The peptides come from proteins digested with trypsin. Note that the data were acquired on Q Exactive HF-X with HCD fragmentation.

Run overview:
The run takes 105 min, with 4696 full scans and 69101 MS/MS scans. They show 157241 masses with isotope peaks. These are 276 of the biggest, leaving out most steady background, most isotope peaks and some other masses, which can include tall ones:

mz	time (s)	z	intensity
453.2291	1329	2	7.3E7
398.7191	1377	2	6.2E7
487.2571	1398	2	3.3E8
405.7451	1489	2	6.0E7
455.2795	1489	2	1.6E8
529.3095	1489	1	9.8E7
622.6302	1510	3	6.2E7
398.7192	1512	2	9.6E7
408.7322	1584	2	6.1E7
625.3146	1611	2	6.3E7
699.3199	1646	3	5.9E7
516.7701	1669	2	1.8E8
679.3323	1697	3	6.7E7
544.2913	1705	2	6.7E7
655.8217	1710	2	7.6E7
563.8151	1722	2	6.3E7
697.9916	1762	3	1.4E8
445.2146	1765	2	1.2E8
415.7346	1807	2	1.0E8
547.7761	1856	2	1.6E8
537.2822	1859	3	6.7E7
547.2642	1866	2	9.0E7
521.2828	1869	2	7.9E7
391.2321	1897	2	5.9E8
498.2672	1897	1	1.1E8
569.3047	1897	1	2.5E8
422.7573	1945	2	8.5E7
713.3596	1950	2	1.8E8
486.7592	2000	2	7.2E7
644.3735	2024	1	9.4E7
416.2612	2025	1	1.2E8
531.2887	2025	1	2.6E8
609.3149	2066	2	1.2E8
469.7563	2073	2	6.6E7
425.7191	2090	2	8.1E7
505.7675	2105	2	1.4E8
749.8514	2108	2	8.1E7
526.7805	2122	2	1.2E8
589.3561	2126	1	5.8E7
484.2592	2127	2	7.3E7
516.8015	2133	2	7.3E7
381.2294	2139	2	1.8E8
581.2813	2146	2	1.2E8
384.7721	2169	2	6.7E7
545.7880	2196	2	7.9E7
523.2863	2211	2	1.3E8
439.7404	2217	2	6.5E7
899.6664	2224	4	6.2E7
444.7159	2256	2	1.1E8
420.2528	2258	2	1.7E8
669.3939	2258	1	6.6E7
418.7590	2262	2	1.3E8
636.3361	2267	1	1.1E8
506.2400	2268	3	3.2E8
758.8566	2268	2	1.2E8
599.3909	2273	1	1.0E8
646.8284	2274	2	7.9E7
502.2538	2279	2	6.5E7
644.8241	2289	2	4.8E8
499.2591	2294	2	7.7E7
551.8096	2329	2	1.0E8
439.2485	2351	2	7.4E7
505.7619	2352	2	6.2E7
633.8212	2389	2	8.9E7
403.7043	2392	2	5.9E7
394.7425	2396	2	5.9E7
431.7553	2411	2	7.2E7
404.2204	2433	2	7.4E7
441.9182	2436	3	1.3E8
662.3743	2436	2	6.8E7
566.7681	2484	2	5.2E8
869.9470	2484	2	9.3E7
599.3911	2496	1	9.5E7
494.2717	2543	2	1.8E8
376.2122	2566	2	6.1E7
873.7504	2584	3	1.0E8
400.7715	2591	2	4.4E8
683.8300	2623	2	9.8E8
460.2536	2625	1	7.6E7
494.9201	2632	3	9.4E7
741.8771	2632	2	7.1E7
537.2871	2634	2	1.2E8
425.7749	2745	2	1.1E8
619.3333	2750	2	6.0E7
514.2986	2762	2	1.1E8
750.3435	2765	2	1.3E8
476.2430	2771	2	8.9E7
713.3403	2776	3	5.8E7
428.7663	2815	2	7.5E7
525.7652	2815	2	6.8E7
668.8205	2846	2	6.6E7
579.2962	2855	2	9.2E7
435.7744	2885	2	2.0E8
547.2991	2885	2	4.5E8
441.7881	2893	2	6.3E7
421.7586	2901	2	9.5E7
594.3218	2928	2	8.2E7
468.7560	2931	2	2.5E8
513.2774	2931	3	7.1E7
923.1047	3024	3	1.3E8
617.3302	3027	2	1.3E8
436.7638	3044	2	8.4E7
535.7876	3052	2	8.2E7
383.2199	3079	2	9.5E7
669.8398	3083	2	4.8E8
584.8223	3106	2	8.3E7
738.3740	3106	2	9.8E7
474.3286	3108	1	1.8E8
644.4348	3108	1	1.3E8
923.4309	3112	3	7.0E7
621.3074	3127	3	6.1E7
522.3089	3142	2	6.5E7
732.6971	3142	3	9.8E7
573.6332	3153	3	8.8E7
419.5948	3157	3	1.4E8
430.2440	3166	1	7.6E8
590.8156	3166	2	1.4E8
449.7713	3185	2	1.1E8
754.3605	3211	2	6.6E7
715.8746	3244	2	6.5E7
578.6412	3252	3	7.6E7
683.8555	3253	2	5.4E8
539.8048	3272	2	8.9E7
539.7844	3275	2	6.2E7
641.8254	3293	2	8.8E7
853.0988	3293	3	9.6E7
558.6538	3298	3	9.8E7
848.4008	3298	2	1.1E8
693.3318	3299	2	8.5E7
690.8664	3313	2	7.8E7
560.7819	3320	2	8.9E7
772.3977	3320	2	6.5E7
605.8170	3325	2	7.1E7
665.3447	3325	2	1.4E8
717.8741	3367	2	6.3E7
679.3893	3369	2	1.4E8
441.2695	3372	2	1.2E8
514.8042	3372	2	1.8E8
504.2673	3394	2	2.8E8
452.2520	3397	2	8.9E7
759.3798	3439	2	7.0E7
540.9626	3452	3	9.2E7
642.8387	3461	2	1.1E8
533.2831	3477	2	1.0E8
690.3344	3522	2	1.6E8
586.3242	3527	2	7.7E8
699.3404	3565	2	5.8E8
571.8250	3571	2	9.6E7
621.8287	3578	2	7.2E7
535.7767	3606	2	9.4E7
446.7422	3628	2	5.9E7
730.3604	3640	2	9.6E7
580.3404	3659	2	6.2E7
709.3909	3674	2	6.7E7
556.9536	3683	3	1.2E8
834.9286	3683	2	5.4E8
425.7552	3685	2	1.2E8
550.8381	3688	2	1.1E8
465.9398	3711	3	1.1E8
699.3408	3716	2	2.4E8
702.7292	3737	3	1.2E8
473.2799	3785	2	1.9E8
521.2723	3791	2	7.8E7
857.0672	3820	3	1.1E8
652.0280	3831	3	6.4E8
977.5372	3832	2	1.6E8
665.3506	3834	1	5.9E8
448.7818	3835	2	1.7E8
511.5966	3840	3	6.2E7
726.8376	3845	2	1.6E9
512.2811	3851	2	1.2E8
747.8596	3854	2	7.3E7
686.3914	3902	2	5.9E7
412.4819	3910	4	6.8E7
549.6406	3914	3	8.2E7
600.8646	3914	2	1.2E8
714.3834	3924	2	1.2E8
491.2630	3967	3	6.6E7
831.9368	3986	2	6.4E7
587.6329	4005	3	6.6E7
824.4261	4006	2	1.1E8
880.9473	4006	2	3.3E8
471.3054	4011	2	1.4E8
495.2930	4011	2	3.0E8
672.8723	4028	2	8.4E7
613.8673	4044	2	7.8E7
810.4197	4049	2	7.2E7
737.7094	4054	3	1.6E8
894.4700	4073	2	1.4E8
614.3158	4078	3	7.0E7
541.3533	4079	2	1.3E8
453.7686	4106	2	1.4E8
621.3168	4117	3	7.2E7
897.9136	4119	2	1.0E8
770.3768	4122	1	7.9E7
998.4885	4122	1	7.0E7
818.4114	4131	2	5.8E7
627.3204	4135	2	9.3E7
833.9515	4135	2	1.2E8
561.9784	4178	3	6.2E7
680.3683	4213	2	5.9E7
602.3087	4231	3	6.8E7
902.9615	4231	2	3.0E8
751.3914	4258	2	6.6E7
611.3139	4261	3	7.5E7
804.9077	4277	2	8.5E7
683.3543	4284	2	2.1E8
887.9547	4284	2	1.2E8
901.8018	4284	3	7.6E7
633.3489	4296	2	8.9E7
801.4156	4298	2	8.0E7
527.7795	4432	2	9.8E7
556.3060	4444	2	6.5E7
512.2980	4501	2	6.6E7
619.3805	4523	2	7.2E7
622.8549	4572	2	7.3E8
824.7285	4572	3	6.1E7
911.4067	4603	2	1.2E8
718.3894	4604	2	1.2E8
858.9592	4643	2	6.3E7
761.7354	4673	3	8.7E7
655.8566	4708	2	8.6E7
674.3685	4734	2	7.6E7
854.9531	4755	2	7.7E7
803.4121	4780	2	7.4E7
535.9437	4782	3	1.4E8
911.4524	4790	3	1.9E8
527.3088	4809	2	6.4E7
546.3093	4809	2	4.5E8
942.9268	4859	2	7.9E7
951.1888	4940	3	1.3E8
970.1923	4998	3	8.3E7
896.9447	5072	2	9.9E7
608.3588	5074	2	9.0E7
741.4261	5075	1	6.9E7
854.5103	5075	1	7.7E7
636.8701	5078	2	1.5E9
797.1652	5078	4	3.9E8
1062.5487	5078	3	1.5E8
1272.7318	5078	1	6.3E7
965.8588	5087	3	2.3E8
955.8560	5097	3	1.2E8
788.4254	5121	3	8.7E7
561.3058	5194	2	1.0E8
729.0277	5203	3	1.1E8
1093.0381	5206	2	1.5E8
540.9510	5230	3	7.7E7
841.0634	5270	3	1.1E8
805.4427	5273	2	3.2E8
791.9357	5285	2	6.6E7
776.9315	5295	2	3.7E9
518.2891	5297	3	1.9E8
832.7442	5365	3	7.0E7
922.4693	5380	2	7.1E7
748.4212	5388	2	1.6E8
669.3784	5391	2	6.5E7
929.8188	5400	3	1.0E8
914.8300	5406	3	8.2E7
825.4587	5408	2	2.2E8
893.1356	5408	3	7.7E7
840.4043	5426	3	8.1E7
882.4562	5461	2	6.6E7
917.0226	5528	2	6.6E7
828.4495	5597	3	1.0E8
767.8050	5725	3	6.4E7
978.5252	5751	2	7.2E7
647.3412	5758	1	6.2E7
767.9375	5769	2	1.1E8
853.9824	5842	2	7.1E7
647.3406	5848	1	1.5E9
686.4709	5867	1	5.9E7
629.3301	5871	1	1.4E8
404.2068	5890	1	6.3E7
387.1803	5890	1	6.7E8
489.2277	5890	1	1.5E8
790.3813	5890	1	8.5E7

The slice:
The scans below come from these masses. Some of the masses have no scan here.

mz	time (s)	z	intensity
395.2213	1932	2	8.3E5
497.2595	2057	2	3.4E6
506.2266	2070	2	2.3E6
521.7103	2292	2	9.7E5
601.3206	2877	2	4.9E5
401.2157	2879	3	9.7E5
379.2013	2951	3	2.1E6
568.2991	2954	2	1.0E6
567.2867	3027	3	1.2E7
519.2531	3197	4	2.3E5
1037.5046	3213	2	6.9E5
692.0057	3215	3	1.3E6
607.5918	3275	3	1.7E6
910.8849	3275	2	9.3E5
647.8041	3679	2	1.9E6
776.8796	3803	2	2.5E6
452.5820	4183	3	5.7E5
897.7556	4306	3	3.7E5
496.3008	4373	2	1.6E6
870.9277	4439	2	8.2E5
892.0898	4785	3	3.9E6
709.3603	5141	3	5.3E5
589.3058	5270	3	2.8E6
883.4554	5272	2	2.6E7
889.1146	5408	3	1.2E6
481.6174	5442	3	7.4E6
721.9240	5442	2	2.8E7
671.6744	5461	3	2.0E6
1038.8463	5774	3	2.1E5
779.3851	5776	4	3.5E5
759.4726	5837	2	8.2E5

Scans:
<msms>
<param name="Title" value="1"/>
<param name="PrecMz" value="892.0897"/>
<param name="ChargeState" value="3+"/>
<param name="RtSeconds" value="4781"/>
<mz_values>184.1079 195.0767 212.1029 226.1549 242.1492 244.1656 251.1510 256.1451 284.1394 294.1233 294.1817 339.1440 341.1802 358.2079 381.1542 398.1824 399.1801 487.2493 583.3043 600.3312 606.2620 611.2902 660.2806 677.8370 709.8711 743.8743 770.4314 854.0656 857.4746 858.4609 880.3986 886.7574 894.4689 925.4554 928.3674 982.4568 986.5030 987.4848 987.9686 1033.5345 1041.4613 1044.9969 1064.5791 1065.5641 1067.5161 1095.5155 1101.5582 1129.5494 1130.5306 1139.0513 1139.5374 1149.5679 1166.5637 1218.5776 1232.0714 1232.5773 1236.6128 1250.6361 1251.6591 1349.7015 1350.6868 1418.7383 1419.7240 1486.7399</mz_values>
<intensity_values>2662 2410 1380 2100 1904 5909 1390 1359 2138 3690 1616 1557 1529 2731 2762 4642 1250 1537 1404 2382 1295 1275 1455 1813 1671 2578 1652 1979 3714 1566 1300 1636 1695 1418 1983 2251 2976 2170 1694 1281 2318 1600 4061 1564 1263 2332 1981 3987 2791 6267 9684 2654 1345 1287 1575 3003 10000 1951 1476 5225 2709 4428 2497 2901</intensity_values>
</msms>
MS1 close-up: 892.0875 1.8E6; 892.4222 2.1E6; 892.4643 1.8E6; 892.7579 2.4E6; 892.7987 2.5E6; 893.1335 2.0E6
Matched peaks:
m/z 184.1079: a2
m/z 195.0767: b2-NH3
m/z 212.1029: b2
m/z 226.1549: y2-H2O
m/z 244.1656: y2
m/z 251.1510: HI internal
m/z 256.1451: PW-CO internal
m/z 284.1394: PW internal
m/z 341.1802: y3-NH3
m/z 358.2079: y3
m/z 381.1542: b3-NH3
m/z 398.1824: b3
m/z 487.2493: y4
m/z 583.3043: y5-NH3
m/z 600.3312: y5
m/z 743.8743: y13^2
m/z 770.4314: y7
m/z 854.0656: y22^3
m/z 857.4746: y8
m/z 986.5030: y9
m/z 987.4848: y17^2
m/z 1044.9969: y18^2
m/z 1095.5155: y19^2
m/z 1130.5306: y20-NH3^2
m/z 1139.0513: y20^2
m/z 1149.5679: y10
m/z 1218.5776: y11-H2O
m/z 1232.0714: y21^2
m/z 1232.5773: y21^2+i
m/z 1236.6128: y11
m/z 1349.7015: y12
m/z 1486.7399: y13
Suggested sequence: NPWSTDENLMHISYESGILENPK
Conf.: high

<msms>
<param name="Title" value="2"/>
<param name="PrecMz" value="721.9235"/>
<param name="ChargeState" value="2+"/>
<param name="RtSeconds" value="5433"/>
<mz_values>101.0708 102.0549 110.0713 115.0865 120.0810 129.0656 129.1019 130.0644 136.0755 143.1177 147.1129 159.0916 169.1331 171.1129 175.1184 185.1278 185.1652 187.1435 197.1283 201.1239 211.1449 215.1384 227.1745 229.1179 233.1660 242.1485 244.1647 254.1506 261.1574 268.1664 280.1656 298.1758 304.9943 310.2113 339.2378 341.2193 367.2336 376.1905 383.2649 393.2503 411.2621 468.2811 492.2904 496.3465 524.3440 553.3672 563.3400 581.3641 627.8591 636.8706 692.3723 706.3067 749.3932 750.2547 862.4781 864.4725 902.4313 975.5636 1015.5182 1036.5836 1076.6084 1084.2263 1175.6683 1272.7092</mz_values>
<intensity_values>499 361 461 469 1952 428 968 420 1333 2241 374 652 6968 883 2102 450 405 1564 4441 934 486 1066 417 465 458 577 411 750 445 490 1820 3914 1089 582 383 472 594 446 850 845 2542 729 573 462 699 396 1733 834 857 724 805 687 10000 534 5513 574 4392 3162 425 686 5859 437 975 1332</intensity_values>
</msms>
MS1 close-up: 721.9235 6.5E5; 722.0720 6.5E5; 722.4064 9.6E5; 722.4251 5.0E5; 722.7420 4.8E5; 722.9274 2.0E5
Matched peaks:
m/z 102.0549: E immonium
m/z 120.0810: F immonium
m/z 143.1177: a2
m/z 169.1331: PV-CO internal
m/z 171.1129: b2
m/z 175.1184: y1
m/z 187.1435: TL-CO internal
m/z 197.1283: PV internal
m/z 201.1239: VT internal
m/z 211.1449: IP internal
m/z 215.1384: TL internal
m/z 227.1745: LI internal
m/z 268.1664: b3
m/z 280.1656: PVT-H2O internal
m/z 298.1758: PVT internal
m/z 310.2113: IPV internal
m/z 339.2378: a4
m/z 367.2336: b4
m/z 411.2621: IPVT internal
m/z 468.2811: b5
m/z 492.2904: y4
m/z 524.3440: PVTLI internal
m/z 553.3672: a6
m/z 581.3641: b6
m/z 627.8591: y12-H2O^2
m/z 636.8706: y12^2
m/z 692.3723: y6
m/z 749.3932: y7
m/z 862.4781: y8
m/z 975.5636: y9
m/z 1076.6084: y10
m/z 1175.6683: y11
Suggested sequence: GIPVTLIGEAVFAR
Conf.: high

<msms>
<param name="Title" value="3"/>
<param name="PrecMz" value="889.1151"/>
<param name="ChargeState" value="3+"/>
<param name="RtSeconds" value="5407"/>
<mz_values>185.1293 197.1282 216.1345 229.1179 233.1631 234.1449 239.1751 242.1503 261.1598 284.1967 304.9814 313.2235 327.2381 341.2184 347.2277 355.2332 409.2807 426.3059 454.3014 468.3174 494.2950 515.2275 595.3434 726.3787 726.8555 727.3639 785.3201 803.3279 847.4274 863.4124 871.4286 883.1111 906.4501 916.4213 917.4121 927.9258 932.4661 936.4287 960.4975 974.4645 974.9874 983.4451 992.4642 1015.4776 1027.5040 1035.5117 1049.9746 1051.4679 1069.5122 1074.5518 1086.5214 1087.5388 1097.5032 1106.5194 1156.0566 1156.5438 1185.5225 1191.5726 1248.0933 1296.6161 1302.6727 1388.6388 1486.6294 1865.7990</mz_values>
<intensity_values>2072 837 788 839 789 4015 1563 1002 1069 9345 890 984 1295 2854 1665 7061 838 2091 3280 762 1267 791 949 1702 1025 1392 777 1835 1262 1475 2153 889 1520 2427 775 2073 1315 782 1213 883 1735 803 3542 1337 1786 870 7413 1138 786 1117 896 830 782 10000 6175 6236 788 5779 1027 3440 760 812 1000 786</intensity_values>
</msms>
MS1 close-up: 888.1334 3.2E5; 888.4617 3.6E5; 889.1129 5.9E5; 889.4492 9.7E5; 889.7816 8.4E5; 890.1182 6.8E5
Matched peaks: no assignments
Suggested sequence: no confident match

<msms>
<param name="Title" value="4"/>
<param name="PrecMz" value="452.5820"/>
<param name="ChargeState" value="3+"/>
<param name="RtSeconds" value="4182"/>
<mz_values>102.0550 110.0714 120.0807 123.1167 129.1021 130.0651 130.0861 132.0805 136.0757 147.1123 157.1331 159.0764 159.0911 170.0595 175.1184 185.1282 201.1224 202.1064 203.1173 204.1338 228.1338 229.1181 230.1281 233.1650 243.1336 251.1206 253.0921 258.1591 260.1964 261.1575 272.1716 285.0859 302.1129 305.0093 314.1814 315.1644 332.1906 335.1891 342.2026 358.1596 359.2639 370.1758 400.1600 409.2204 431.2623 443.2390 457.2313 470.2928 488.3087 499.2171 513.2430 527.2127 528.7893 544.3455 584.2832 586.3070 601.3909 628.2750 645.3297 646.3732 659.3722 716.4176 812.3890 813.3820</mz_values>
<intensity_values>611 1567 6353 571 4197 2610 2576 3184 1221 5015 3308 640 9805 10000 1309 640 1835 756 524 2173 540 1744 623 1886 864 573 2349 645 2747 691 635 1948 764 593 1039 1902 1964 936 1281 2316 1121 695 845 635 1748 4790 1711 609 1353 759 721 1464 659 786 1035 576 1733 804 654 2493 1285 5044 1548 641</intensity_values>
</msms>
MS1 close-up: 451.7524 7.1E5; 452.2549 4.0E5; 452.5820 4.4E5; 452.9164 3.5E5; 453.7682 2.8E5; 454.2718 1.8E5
Matched peaks: no assignments
Suggested sequence: unknown

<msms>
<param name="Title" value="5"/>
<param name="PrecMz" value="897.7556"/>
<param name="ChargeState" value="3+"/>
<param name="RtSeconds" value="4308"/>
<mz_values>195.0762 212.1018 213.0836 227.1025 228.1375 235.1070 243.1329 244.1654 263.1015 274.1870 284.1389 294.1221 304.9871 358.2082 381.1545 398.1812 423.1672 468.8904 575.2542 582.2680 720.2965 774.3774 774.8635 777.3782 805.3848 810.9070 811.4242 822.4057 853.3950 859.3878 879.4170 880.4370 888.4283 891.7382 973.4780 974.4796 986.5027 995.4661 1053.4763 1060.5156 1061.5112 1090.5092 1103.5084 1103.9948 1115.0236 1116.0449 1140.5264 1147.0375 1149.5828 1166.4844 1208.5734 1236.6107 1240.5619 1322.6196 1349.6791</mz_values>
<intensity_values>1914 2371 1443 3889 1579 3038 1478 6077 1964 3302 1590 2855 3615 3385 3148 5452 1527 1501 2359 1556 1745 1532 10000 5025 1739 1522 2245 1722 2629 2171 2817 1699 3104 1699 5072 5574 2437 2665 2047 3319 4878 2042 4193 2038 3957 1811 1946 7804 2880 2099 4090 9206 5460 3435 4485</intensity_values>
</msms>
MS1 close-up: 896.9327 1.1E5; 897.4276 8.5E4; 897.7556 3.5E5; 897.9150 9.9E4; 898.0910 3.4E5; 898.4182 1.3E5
Matched peaks:
m/z 195.0762: b2-NH3
m/z 212.1018: b2
m/z 244.1654: y2
m/z 358.2082: y3
m/z 381.1545: b3-NH3
m/z 398.1812: b3
m/z 891.7382: precursor-NH3^3
m/z 986.5027: y9
m/z 995.4661: y17^2
m/z 1103.5084: y19^2
m/z 1147.0375: y20^2
m/z 1149.5828: y10
m/z 1236.6107: y11
m/z 1349.6791: y12
Suggested sequence: NPWSTDENLM(ox)HISYESGILENPK isolated at M+1
Conf.: medium
Runners-up: NPWSTDENLMH(ox)ISYESGILENPK isolated at M+1 [very low]
The site of the modification is ambiguous.

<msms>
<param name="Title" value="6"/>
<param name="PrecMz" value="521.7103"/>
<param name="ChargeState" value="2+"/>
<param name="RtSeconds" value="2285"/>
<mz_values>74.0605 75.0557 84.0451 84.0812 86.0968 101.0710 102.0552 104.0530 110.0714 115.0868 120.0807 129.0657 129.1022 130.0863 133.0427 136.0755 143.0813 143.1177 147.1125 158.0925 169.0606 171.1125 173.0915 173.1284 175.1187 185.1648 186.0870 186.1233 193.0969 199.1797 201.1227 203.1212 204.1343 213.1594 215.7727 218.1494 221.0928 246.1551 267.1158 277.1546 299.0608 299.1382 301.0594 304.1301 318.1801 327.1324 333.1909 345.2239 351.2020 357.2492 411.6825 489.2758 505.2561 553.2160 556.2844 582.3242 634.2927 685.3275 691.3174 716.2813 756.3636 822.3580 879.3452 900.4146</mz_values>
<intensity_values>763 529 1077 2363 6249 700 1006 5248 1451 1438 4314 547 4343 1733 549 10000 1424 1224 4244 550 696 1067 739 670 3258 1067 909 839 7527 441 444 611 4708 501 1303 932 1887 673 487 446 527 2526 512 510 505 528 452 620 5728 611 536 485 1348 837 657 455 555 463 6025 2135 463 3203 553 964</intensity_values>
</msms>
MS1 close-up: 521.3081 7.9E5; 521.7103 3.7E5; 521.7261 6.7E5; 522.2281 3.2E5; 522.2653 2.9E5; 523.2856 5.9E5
Matched peaks:
m/z 104.0530: M immonium
m/z 133.0427: C(cam) immonium
m/z 136.0755: Y immonium
m/z 158.0925: y1-NH3
m/z 175.1187: y1
m/z 299.1382: a2
m/z 327.1324: b2
m/z 553.2160: y4
m/z 716.2813: y5
m/z 879.3452: y6
Suggested sequence: YYYMC(cam)SR
Conf.: fairly high

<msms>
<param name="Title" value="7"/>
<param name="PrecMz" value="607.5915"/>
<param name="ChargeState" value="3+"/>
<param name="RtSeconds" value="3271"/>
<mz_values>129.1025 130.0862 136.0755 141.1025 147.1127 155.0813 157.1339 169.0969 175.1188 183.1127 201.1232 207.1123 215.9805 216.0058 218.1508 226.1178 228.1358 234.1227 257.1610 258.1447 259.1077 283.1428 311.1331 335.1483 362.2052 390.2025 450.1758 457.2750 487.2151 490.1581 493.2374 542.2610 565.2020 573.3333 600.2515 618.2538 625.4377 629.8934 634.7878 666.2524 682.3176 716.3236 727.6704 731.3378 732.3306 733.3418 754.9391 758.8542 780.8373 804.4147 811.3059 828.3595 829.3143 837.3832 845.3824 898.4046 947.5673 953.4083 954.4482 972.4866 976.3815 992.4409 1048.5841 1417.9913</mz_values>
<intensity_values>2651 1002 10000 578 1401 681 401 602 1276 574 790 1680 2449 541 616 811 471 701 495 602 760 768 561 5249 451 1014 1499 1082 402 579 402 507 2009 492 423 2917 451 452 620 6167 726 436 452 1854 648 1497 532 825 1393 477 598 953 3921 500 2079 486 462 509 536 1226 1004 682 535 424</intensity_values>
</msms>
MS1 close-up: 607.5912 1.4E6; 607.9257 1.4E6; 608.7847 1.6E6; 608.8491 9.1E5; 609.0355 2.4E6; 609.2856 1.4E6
Matched peaks:
m/z 136.0755: Y immonium
m/z 175.1188: y1
m/z 257.1610: b2
m/z 335.1483: y2
m/z 450.1758: y3
m/z 565.2020: y4
m/z 666.2524: y5
m/z 731.3378: b6
m/z 811.3059: y6-H2O
m/z 828.3595: b7-NH3
m/z 829.3143: y6
m/z 845.3824: b7
m/z 976.3815: y7
m/z 992.4409: b8
Suggested sequence: KQDEMVNFYTDDC(cam)R
Conf.: high

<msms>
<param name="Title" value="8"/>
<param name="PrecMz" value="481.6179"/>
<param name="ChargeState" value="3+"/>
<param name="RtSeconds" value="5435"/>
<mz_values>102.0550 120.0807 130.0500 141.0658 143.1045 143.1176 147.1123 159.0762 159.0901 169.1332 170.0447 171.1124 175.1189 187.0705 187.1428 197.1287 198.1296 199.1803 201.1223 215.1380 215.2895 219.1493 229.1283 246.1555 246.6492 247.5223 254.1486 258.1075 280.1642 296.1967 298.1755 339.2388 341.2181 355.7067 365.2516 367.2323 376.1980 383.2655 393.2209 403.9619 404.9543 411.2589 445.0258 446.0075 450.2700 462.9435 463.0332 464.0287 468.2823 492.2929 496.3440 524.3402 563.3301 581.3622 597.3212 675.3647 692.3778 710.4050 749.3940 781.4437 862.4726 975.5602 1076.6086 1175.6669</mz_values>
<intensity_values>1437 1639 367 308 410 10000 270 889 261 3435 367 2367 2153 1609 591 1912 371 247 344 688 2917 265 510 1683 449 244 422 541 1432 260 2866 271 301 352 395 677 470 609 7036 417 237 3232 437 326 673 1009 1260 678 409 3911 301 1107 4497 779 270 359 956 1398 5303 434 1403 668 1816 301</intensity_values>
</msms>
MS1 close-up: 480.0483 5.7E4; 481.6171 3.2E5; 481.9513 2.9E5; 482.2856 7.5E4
The same neutral mass as scan 2, at another charge and at about the same time. Shared peaks include that scan's y1, y4, y6, y7, y8, y9, y10 and y11.
Matched peaks:
m/z 102.0550: E immonium
m/z 120.0807: F immonium
m/z 143.1176: a2
m/z 159.0762: GE-CO internal
m/z 169.1332: PV-CO internal
m/z 171.1124: b2
m/z 175.1189: y1
m/z 187.0705: GE internal
m/z 187.1428: TL-CO internal
m/z 197.1287: PV internal
m/z 198.1296: PV internal+i
m/z 201.1223: VT internal
m/z 215.1380: TL internal
m/z 229.1283: y2-NH3
m/z 246.1555: y2
m/z 246.6492: y4^2
m/z 258.1075: GEA internal
m/z 280.1642: PVT-H2O internal
m/z 298.1755: PVT internal
m/z 339.2388: a4
m/z 367.2323: b4
m/z 376.1980: y3-NH3
m/z 393.2209: y3
m/z 411.2589: IPVT internal
m/z 450.2700: b5-H2O
m/z 468.2823: b5
m/z 492.2929: y4
m/z 524.3402: PVTLI internal
m/z 563.3301: y5
m/z 581.3622: b6
m/z 692.3778: y6
m/z 749.3940: y7
m/z 862.4726: y8
m/z 975.5602: y9
m/z 1076.6086: y10
m/z 1175.6669: y11
Suggested sequence: GIPVTLIGEAVFAR
Conf.: high

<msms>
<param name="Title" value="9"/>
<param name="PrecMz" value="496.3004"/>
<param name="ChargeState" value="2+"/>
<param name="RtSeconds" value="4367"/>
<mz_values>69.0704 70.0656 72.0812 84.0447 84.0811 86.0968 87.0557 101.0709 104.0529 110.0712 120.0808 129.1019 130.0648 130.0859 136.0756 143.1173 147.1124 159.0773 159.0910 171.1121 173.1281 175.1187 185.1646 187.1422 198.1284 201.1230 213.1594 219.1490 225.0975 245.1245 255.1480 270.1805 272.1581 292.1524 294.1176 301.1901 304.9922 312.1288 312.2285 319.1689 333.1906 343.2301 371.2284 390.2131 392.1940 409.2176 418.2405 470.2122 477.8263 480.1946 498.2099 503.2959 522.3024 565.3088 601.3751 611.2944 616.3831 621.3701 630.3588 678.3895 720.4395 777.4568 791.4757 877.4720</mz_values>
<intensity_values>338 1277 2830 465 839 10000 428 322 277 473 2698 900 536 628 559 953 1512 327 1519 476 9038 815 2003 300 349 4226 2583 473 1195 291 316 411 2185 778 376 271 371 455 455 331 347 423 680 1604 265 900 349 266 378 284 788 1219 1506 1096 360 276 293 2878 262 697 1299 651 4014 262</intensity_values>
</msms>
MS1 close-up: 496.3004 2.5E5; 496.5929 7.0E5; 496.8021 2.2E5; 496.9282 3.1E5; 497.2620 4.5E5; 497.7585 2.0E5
Matched peaks:
m/z 72.0812: V immonium
m/z 86.0968: L/I immonium
m/z 120.0808: F immonium
m/z 143.1173: AV-CO internal
m/z 171.1121: AV internal
m/z 173.1281: a2
m/z 175.1187: y1
m/z 185.1646: VL-CO internal
m/z 201.1230: b2
m/z 213.1594: VL internal
m/z 245.1245: y2-NH3
m/z 270.1805: AVV internal
m/z 272.1581: b3
m/z 312.2285: VVL internal
m/z 371.2284: b4
m/z 392.1940: y3-NH3
m/z 409.2176: y3
m/z 522.3024: y4
m/z 621.3701: y5
m/z 720.4395: y6
m/z 791.4757: y7
Suggested sequence: SIAVVLFSR
Conf.: high

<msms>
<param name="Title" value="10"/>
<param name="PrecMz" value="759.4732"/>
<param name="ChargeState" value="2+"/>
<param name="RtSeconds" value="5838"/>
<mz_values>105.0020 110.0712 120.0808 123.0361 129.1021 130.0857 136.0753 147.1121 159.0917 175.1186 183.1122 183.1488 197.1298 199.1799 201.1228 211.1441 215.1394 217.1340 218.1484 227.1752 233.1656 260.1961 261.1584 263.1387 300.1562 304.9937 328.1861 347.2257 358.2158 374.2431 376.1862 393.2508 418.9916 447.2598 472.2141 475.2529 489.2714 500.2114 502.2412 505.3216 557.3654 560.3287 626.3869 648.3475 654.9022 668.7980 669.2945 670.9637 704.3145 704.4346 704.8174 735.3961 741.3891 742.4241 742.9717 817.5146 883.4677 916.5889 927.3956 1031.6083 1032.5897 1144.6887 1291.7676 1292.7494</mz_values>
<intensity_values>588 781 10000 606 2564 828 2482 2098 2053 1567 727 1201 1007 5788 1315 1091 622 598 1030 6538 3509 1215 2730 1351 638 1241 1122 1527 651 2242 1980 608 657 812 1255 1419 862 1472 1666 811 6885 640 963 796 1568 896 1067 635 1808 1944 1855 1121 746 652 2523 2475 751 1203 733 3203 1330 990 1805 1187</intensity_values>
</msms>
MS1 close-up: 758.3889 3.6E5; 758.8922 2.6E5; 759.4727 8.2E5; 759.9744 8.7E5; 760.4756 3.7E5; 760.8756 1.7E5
Matched peaks:
m/z 120.0808: F immonium
m/z 129.1021: y1-H2O
m/z 130.0857: y1-NH3
m/z 147.1121: y1
m/z 183.1122: LS-H2O internal
m/z 183.1488: PL-CO internal
m/z 199.1799: a2
m/z 201.1228: LS internal
m/z 211.1441: PL internal
m/z 227.1752: b2
m/z 233.1656: LF-CO internal
m/z 260.1961: y2
m/z 261.1584: LF internal
m/z 328.1861: LDV internal
m/z 347.2257: y3
m/z 374.2431: b3
m/z 376.1862: FLD internal
m/z 475.2529: FLDV internal
m/z 489.2714: LFLD internal
m/z 557.3654: y5
m/z 704.4346: y6
m/z 817.5146: y7
m/z 916.5889: y8
m/z 1031.6083: y9
m/z 1144.6887: y10
m/z 1291.7676: y11
Suggested sequence: ILFLDVLFPLSLK
Conf.: high

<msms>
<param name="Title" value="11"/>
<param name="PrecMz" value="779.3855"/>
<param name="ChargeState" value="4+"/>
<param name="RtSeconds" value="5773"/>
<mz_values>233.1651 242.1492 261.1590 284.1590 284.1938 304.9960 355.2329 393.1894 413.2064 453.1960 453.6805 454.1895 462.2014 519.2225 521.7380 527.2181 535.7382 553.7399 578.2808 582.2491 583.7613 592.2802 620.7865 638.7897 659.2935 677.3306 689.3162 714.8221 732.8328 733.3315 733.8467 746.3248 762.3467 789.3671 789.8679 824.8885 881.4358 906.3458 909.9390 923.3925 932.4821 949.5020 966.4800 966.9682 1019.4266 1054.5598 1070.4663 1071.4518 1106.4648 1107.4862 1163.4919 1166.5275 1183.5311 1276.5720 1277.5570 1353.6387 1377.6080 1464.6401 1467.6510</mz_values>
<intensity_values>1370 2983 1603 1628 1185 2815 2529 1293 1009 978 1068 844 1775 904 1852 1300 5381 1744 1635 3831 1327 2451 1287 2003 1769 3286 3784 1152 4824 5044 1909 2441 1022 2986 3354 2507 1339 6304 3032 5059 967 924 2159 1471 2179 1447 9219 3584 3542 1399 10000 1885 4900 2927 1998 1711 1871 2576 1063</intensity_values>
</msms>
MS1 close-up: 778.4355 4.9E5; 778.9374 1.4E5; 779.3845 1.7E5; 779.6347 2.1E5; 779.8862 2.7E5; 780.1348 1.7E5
Matched peaks:
m/z 233.1651: FI-CO internal
m/z 242.1492: GLA internal
m/z 261.1590: FI internal
m/z 284.1938: IIG internal
m/z 355.2329: IGLA internal
m/z 393.1894: y3
m/z 453.1960: b8-H2O^2
m/z 453.6805: y7^2
m/z 462.2014: b8^2
m/z 527.2181: b9-NH3^2
m/z 535.7382: b9^2
m/z 553.7399: y9^2
m/z 582.2491: y10^2
m/z 583.7613: b10-NH3^2
m/z 592.2802: b10^2
m/z 638.7897: y11^2
m/z 659.2935: y5
m/z 677.3306: b12^2
m/z 689.3162: y12^2
m/z 732.8328: y13^2
m/z 733.3315: y13^2+i
m/z 746.3248: y6
m/z 789.3671: y14^2
m/z 789.8679: y14^2+i
m/z 824.8885: y15^2
m/z 881.4358: y16^2
m/z 906.3458: y7
m/z 909.9390: y17^2
m/z 923.3925: b8
m/z 966.4800: y18^2
m/z 1019.4266: y8
m/z 1070.4663: b9
m/z 1106.4648: y9
m/z 1163.4919: y10
m/z 1166.5275: b10-NH3
m/z 1183.5311: b10
m/z 1276.5720: y11
m/z 1353.6387: b12
m/z 1377.6080: y12
m/z 1464.6401: y13
Suggested sequence: NDLNHNSQFIIGLALSTLGSIC(cam)SHEMSR
Conf.: high

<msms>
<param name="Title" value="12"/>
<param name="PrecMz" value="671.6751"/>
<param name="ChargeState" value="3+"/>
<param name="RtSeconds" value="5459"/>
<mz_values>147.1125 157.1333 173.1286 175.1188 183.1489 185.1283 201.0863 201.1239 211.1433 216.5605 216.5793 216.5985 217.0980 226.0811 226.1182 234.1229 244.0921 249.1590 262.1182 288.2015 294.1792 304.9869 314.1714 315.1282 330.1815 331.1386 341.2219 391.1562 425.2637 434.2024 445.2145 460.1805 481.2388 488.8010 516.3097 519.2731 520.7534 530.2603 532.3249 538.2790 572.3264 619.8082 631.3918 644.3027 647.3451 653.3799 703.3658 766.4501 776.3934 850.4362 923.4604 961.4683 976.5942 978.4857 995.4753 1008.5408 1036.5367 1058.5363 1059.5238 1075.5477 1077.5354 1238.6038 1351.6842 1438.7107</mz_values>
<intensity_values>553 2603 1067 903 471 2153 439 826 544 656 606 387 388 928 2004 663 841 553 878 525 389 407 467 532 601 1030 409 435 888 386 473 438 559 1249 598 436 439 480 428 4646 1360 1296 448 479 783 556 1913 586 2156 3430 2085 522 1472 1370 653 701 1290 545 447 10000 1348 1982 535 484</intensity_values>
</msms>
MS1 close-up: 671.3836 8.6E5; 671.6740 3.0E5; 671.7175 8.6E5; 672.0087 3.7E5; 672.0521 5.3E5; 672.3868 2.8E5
Matched peaks:
m/z 157.1333: a2
m/z 173.1286: SL-CO internal
m/z 175.1188: y1
m/z 185.1283: b2
m/z 201.0863: AE internal
m/z 201.1239: SL internal
m/z 226.0811: EN-H2O internal
m/z 226.1182: PQ internal
m/z 234.1229: NF-CO internal
m/z 244.0921: EN internal
m/z 262.1182: NF internal
m/z 288.2015: y2
m/z 314.1714: b3
m/z 315.1282: AEN internal
m/z 425.2637: y3
m/z 481.2388: y7-NH3^2
m/z 538.2790: y8^2
m/z 572.3264: y4
m/z 619.8082: y9^2
m/z 644.3027: b6-H2O
m/z 703.3658: y5
m/z 850.4362: y6
m/z 961.4683: y7-NH3
m/z 978.4857: y7
m/z 1058.5363: y8-NH3
m/z 1075.5477: y8
m/z 1238.6038: y9
m/z 1351.6842: y10
m/z 1438.7107: y11
Suggested sequence: LAENFSLYPQFMFHLR
Conf.: high
Probable co-eluting peptide: RITFEEFLPILHAVAQK (3+, m/z 671.38): y1 147.1125, y5 516.3097, b5 647.3451, y7 766.4501, b6 776.3934, b7 923.4604, y9 976.5942, b8 1036.5367

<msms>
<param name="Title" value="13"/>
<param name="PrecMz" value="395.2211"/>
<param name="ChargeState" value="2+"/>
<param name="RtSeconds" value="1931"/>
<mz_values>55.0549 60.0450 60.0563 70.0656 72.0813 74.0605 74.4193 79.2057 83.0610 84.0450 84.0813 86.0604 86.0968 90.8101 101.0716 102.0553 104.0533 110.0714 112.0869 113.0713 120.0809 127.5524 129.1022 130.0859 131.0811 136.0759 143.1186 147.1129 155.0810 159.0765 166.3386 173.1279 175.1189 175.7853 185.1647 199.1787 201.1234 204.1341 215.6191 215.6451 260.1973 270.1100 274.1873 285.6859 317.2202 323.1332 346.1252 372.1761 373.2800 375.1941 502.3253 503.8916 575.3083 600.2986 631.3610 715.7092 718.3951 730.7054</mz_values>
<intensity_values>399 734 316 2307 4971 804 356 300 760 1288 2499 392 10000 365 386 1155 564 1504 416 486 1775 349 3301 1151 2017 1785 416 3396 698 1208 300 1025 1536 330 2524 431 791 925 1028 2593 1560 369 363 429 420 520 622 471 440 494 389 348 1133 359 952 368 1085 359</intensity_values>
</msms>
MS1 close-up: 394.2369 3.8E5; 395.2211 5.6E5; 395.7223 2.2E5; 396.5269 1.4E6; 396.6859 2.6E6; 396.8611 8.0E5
Matched peaks:
m/z 60.0450: S immonium
m/z 84.0450: E-H2O immonium
m/z 84.0813: K-NH3 immonium
m/z 86.0968: L/I immonium
m/z 102.0553: E immonium
m/z 129.1022: y1-H2O
m/z 130.0859: y1-NH3
m/z 131.0811: a2
m/z 147.1129: y1
m/z 159.0765: b2
m/z 260.1973: y2
m/z 270.1100: b3-H2O
m/z 346.1252: SEE internal
m/z 372.1761: EEI internal
m/z 373.2800: y3
m/z 502.3253: y4
m/z 631.3610: y5
m/z 718.3951: y6
Suggested sequence: ASEEILK
Conf.: fairly high

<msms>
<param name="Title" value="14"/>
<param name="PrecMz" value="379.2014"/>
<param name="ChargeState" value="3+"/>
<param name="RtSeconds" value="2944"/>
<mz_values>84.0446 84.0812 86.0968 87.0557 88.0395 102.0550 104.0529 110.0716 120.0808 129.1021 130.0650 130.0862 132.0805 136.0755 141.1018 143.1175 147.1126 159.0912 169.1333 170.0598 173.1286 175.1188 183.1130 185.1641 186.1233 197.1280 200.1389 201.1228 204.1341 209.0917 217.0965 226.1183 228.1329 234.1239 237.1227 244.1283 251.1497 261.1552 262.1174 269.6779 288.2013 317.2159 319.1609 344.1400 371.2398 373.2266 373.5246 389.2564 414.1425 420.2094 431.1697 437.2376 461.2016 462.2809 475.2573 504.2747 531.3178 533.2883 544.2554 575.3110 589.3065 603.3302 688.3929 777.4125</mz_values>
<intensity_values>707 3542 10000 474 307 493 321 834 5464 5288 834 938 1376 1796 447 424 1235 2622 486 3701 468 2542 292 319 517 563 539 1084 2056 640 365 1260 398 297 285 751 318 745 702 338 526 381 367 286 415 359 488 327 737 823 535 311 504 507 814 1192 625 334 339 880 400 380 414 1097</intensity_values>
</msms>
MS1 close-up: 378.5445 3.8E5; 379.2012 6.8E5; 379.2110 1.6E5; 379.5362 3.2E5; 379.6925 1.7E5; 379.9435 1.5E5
Matched peaks:
m/z 84.0812: K-NH3 immonium
m/z 86.0968: L/I immonium
m/z 87.0557: N immonium
m/z 88.0395: D immonium
m/z 120.0808: F immonium
m/z 129.1021: y1-H2O
m/z 130.0862: y1-NH3
m/z 147.1126: y1
m/z 159.0912: W immonium
m/z 200.1389: NL-CO internal
m/z 228.1329: NL internal
m/z 234.1239: FN-CO internal
m/z 244.1283: y2-NH3
m/z 261.1552: y2
m/z 262.1174: FN internal
m/z 371.2398: y3-H2O
m/z 373.5246: precursor-NH3^3
m/z 389.2564: y3
m/z 420.2094: a3
m/z 431.1697: b3-NH3
m/z 475.2573: y8^2
m/z 504.2747: y4
m/z 544.2554: b4-NH3
m/z 575.3110: y5
m/z 688.3929: y6
Suggested sequence: WFNLADKNK
Conf.: high

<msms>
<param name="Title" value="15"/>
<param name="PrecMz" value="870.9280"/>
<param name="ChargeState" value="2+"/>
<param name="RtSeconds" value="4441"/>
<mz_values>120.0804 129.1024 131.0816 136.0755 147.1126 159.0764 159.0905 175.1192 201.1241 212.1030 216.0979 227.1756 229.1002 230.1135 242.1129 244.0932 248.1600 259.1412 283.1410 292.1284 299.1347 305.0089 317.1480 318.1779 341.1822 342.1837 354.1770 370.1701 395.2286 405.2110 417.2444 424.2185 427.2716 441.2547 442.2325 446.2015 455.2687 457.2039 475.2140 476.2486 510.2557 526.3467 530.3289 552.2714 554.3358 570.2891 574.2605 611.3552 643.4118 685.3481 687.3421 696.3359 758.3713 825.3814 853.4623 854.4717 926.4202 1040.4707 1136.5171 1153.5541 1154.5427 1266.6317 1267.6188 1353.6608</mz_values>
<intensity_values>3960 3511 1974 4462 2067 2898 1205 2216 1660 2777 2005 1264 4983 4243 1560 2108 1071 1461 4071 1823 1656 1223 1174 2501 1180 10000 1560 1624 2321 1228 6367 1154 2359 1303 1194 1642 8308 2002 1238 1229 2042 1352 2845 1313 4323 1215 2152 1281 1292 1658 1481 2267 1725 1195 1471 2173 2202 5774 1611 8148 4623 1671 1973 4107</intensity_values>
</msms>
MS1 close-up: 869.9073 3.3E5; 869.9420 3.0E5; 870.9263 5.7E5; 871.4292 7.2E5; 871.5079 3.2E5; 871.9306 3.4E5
Matched peaks:
m/z 120.0804: F immonium
m/z 129.1024: y1-H2O
m/z 131.0816: a2
m/z 147.1126: y1
m/z 159.0764: b2
m/z 159.0905: W immonium
m/z 242.1129: b3-H2O
m/z 248.1600: y2
m/z 299.1347: TQS-H2O internal
m/z 317.1480: TQS internal
m/z 370.1701: b4-H2O
m/z 395.2286: y3
m/z 457.2039: b5-H2O
m/z 475.2140: b5
m/z 510.2557: y4
m/z 570.2891: b6-H2O
m/z 696.3359: y5
m/z 825.3814: y6
m/z 926.4202: y7
m/z 1040.4707: y8
m/z 1136.5171: y9-NH3
m/z 1153.5541: y9
m/z 1266.6317: y10
m/z 1353.6608: y11
Suggested sequence: SATQSIINTEWDFTK
Conf.: high

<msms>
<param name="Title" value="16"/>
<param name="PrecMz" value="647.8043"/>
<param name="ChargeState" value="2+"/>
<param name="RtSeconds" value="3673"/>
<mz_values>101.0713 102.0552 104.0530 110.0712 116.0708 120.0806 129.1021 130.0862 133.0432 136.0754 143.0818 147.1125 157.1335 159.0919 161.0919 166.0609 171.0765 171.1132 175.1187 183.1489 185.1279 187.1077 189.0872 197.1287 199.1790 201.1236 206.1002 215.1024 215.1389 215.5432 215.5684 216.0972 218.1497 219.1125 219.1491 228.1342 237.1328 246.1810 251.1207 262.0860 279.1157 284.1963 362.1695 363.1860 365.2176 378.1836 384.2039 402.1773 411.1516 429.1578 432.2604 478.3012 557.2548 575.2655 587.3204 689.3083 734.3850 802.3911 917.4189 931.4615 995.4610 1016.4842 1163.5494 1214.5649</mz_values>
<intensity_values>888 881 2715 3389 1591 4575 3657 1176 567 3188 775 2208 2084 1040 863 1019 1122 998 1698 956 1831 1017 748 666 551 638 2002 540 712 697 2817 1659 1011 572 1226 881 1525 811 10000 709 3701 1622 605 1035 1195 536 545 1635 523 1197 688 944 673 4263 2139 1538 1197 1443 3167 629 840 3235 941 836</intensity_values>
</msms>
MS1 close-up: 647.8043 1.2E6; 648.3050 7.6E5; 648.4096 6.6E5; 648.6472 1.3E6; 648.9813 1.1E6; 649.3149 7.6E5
Matched peaks: no assignments
Suggested sequence: none found

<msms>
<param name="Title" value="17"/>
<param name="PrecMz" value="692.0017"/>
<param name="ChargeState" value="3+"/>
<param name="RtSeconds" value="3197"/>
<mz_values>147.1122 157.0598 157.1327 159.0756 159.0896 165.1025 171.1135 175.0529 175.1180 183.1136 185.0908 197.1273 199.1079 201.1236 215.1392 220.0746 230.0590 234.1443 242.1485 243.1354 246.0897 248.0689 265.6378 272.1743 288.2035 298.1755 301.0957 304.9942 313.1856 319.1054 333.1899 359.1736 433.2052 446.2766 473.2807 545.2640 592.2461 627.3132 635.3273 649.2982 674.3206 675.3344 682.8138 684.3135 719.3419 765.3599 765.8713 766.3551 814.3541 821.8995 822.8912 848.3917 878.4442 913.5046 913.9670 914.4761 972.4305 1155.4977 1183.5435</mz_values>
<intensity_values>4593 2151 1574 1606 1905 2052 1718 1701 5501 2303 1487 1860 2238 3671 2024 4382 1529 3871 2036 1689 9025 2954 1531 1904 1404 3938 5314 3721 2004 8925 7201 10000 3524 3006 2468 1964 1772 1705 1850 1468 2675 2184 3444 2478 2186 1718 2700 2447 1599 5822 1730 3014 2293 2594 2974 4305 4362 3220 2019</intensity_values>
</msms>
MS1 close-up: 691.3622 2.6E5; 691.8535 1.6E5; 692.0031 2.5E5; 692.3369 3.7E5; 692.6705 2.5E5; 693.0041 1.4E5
Matched peaks:
m/z 147.1122: y1
m/z 220.0746: a2
m/z 230.0590: b2-H2O
m/z 234.1443: y2
m/z 248.0689: b2
m/z 301.0957: b3-H2O
m/z 319.1054: b3
m/z 765.3599: y14^2
m/z 821.8995: y15^2
m/z 878.4442: y16^2
m/z 913.5046: y9
m/z 913.9670: y17^2
m/z 914.4761: y17^2+i
Suggested sequence: C(cam)SAIIC(cam)MSHTGTTGHLLSK
Conf.: fairly high

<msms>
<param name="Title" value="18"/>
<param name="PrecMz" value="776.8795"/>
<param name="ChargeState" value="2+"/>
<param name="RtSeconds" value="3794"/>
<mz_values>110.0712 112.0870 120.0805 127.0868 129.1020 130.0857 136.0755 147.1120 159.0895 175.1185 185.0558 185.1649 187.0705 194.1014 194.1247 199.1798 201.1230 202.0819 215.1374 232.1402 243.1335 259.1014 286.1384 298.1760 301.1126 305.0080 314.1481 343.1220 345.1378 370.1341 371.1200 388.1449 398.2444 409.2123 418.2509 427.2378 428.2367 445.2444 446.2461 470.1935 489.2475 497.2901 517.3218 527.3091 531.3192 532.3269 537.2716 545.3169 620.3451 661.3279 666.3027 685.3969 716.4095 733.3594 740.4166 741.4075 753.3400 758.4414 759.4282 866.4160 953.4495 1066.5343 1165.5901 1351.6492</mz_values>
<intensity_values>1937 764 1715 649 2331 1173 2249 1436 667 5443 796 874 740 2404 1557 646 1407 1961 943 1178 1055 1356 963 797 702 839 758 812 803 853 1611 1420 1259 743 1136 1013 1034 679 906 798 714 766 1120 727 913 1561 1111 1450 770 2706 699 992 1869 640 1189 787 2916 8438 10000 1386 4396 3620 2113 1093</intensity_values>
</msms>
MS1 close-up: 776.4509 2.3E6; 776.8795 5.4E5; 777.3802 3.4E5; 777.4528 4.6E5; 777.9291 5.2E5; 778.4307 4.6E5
Matched peaks:
m/z 120.0805: F immonium
m/z 129.1020: y1-H2O
m/z 130.0857: y1-NH3
m/z 147.1120: y1
m/z 185.0558: b2-NH3
m/z 202.0819: b2
m/z 259.1014: b3
m/z 286.1384: GEV internal
m/z 301.1126: NGE internal
m/z 345.1378: SEQ internal
m/z 370.1341: b4-H2O
m/z 371.1200: b4-NH3
m/z 388.1449: b4
m/z 409.2123: y3
m/z 470.1935: b5-NH3
m/z 537.2716: y4
m/z 666.3027: y5
m/z 733.3594: y13^2
m/z 753.3400: y6
m/z 866.4160: y7
m/z 953.4495: y8
m/z 1066.5343: y9
m/z 1165.5901: y10
m/z 1351.6492: y12
Suggested sequence: SNGEVLSISEQFDK
Conf.: high

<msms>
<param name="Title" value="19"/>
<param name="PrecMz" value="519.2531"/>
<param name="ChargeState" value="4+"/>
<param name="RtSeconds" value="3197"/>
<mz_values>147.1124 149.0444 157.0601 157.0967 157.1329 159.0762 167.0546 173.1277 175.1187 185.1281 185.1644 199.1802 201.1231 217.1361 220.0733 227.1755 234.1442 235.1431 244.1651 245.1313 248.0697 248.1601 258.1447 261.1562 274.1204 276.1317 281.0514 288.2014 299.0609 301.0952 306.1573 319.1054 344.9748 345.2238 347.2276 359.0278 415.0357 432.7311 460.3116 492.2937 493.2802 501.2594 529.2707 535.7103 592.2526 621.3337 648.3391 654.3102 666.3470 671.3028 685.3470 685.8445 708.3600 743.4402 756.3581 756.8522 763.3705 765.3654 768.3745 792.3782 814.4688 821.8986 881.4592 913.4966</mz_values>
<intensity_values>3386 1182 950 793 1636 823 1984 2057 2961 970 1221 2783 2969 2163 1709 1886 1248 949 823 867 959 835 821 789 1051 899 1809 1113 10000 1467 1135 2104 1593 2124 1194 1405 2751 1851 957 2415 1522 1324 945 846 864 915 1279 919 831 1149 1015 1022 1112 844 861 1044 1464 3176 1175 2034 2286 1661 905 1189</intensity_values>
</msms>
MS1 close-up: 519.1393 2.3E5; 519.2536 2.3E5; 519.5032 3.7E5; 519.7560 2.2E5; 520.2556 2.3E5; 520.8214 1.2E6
Same neutral mass as scan 17, at another charge and at about the same time. The peaks in common include scan 17's b2, b3, y1, y2, y14^2 and y15^2.
Matched peaks:
m/z 147.1124: y1
m/z 220.0733: a2
m/z 234.1442: y2
m/z 248.0697: b2
m/z 301.0952: b3-H2O
m/z 319.1054: b3
m/z 347.2276: y3
m/z 460.3116: y4
m/z 685.3470: y13^2
m/z 685.8445: y13^2+i
m/z 756.3581: y14-H2O^2
m/z 756.8522: y14-NH3^2
m/z 765.3654: y14^2
m/z 821.8986: y15^2
Suggested sequence: C(cam)SAIIC(cam)MSHTGTTGHLLSK
Conf.: high

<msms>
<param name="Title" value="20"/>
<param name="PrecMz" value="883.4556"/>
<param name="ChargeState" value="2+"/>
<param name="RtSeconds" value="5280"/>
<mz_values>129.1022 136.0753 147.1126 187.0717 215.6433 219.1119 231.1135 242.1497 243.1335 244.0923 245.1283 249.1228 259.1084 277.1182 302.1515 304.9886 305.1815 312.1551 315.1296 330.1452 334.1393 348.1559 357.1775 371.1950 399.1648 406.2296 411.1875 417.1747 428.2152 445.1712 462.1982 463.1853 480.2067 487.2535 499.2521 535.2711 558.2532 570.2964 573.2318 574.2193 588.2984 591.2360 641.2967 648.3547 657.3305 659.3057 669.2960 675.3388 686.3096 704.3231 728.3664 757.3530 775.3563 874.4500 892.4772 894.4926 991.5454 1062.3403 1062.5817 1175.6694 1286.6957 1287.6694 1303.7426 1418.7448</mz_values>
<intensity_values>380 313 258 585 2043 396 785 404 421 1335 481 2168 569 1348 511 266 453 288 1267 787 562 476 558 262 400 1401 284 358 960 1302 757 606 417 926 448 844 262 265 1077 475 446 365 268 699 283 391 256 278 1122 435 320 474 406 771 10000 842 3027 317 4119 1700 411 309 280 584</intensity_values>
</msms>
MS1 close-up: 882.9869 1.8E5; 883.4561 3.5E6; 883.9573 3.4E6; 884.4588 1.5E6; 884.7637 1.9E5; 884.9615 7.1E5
Matched peaks:
m/z 129.1022: y1-H2O
m/z 147.1126: y1
m/z 187.0717: AD internal
m/z 219.1119: FA internal
m/z 242.1497: QL internal
m/z 243.1335: LE internal
m/z 244.0923: DQ internal
m/z 245.1283: PF internal
m/z 249.1228: a2
m/z 259.1084: b2-H2O
m/z 277.1182: b2
m/z 305.1815: y3
m/z 315.1296: ADQ internal
m/z 330.1452: b3-H2O
m/z 334.1393: FAD internal
m/z 348.1559: b3
m/z 357.1775: DQL internal
m/z 406.2296: y4
m/z 428.2152: ADQL internal
m/z 445.1712: b4-H2O
m/z 462.1982: FADQ internal
m/z 463.1853: b4
m/z 487.2535: PFLE internal
m/z 535.2711: y5
m/z 573.2318: b5-H2O
m/z 574.2193: b5-NH3
m/z 588.2984: PFLET internal
m/z 591.2360: b5
m/z 648.3547: y6
m/z 675.3388: PFLETS internal
m/z 686.3096: b6-H2O
m/z 704.3231: b6
m/z 757.3530: b7-H2O
m/z 775.3563: b7
m/z 874.4500: precursor-H2O^2
m/z 892.4772: y8
m/z 991.5454: y9
m/z 1062.5817: y10
m/z 1175.6694: y11
m/z 1286.6957: y12-NH3
m/z 1418.7448: y13
Suggested sequence: EFADQLAVPFLETSAK
Conf.: high

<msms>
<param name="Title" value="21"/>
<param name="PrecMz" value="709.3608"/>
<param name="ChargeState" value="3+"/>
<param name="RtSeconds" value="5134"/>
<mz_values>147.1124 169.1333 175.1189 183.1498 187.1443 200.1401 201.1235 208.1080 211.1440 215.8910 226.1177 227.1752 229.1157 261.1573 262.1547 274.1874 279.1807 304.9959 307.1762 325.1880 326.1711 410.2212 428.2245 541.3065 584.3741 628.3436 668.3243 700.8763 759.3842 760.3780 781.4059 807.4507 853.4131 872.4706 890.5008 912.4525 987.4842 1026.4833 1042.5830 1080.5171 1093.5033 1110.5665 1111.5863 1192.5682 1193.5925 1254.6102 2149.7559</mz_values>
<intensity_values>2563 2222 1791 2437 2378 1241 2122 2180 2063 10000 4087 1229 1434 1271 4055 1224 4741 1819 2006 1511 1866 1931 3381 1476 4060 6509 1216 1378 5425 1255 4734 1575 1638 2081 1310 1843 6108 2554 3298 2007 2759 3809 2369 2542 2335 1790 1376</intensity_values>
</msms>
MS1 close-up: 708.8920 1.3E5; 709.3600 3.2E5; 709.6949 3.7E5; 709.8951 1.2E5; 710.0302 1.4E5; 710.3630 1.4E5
Matched peaks: no assignments
Suggested sequence: not identified

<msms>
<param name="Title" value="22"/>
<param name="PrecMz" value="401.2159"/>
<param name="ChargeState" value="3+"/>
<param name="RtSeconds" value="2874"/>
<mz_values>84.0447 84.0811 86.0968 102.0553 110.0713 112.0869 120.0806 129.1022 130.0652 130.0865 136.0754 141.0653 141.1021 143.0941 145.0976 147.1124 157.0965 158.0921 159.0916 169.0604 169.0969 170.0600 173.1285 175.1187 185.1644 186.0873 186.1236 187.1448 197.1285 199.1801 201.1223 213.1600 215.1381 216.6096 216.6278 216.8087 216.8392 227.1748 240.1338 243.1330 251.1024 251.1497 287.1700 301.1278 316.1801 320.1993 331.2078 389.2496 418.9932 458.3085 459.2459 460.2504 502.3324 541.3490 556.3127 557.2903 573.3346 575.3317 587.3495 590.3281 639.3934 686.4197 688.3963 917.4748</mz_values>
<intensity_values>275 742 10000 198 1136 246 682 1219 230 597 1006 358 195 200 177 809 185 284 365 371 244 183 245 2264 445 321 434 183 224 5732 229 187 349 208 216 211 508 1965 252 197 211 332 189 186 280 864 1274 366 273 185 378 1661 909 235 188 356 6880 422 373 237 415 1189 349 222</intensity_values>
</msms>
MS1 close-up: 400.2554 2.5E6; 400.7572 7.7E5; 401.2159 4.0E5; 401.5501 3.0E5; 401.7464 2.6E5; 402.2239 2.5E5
Matched peaks:
m/z 86.0968: L/I immonium
m/z 110.0713: H immonium
m/z 112.0869: R-NH3 immonium
m/z 136.0754: Y immonium
m/z 158.0921: a2
m/z 169.0604: b2-NH3
m/z 175.1187: y1
m/z 186.0873: b2
m/z 186.1236: y3-H2O^2
m/z 320.1993: y5^2
m/z 389.2496: y3
m/z 459.2459: y7^2
m/z 502.3324: y4
m/z 557.2903: y9-NH3^2
m/z 639.3934: y5
m/z 917.4748: y7
Suggested sequence: ANVDYHLTIR
Conf.: high

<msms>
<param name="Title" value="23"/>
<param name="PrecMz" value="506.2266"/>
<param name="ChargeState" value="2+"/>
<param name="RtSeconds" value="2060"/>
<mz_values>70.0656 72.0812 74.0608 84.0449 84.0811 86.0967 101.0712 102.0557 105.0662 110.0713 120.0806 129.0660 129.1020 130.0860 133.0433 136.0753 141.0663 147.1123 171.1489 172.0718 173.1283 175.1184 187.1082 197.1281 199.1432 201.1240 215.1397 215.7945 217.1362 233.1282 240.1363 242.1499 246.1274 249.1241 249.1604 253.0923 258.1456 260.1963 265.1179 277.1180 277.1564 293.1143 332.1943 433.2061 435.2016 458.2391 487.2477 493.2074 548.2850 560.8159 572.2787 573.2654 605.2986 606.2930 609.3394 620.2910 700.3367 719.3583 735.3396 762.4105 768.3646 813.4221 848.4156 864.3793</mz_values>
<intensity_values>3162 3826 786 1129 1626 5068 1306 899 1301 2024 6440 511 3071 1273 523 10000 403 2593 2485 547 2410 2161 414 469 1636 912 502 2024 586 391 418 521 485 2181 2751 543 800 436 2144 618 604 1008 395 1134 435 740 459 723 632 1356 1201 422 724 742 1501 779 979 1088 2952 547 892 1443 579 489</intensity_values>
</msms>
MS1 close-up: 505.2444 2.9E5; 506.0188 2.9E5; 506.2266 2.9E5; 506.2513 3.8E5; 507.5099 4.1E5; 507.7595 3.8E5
Matched peaks:
m/z 84.0449: E-H2O immonium
m/z 84.0811: K-NH3 immonium
m/z 86.0967: L/I immonium
m/z 102.0557: E immonium
m/z 120.0806: F immonium
m/z 129.1020: y1-H2O
m/z 130.0860: y1-NH3
m/z 133.0433: C(cam) immonium
m/z 147.1123: y1
m/z 249.1241: a2
m/z 258.1456: y2-H2O
m/z 277.1180: b2
m/z 493.2074: y4
m/z 606.2930: y5
m/z 735.3396: y6
m/z 864.3793: y7
Suggested sequence: FEEIC(cam)GEK
Conf.: high

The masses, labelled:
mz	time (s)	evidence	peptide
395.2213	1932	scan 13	ASEEILK
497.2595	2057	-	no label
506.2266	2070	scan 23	FEEIC(cam)GEK
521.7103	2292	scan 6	YYYMC(cam)SR
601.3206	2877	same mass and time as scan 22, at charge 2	ANVDYHLTIR
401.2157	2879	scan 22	ANVDYHLTIR
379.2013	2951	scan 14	WFNLADKNK
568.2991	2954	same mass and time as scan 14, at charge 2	WFNLADKNK
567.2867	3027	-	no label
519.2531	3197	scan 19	C(cam)SAIIC(cam)MSHTGTTGHLLSK
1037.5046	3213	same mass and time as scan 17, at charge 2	C(cam)SAIIC(cam)MSHTGTTGHLLSK
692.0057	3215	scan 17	C(cam)SAIIC(cam)MSHTGTTGHLLSK
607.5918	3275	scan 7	KQDEMVNFYTDDC(cam)R
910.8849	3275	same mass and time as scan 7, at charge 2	KQDEMVNFYTDDC(cam)R
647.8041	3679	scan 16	no label
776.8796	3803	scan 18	SNGEVLSISEQFDK
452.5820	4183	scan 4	no label
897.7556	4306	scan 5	NPWSTDENLM(ox)HISYESGILENPK isolated at M+1 (site uncertain)
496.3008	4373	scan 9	SIAVVLFSR
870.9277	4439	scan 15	SATQSIINTEWDFTK
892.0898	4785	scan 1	NPWSTDENLMHISYESGILENPK
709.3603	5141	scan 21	no label
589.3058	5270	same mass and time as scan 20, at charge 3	EFADQLAVPFLETSAK
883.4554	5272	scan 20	EFADQLAVPFLETSAK
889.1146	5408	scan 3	no label
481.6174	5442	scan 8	GIPVTLIGEAVFAR
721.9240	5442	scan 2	GIPVTLIGEAVFAR
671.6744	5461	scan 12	LAENFSLYPQFMFHLR
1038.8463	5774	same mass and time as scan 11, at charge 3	NDLNHNSQFIIGLALSTLGSIC(cam)SHEMSR
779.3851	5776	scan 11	NDLNHNSQFIIGLALSTLGSIC(cam)SHEMSR
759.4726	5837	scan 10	ILFLDVLFPLSLK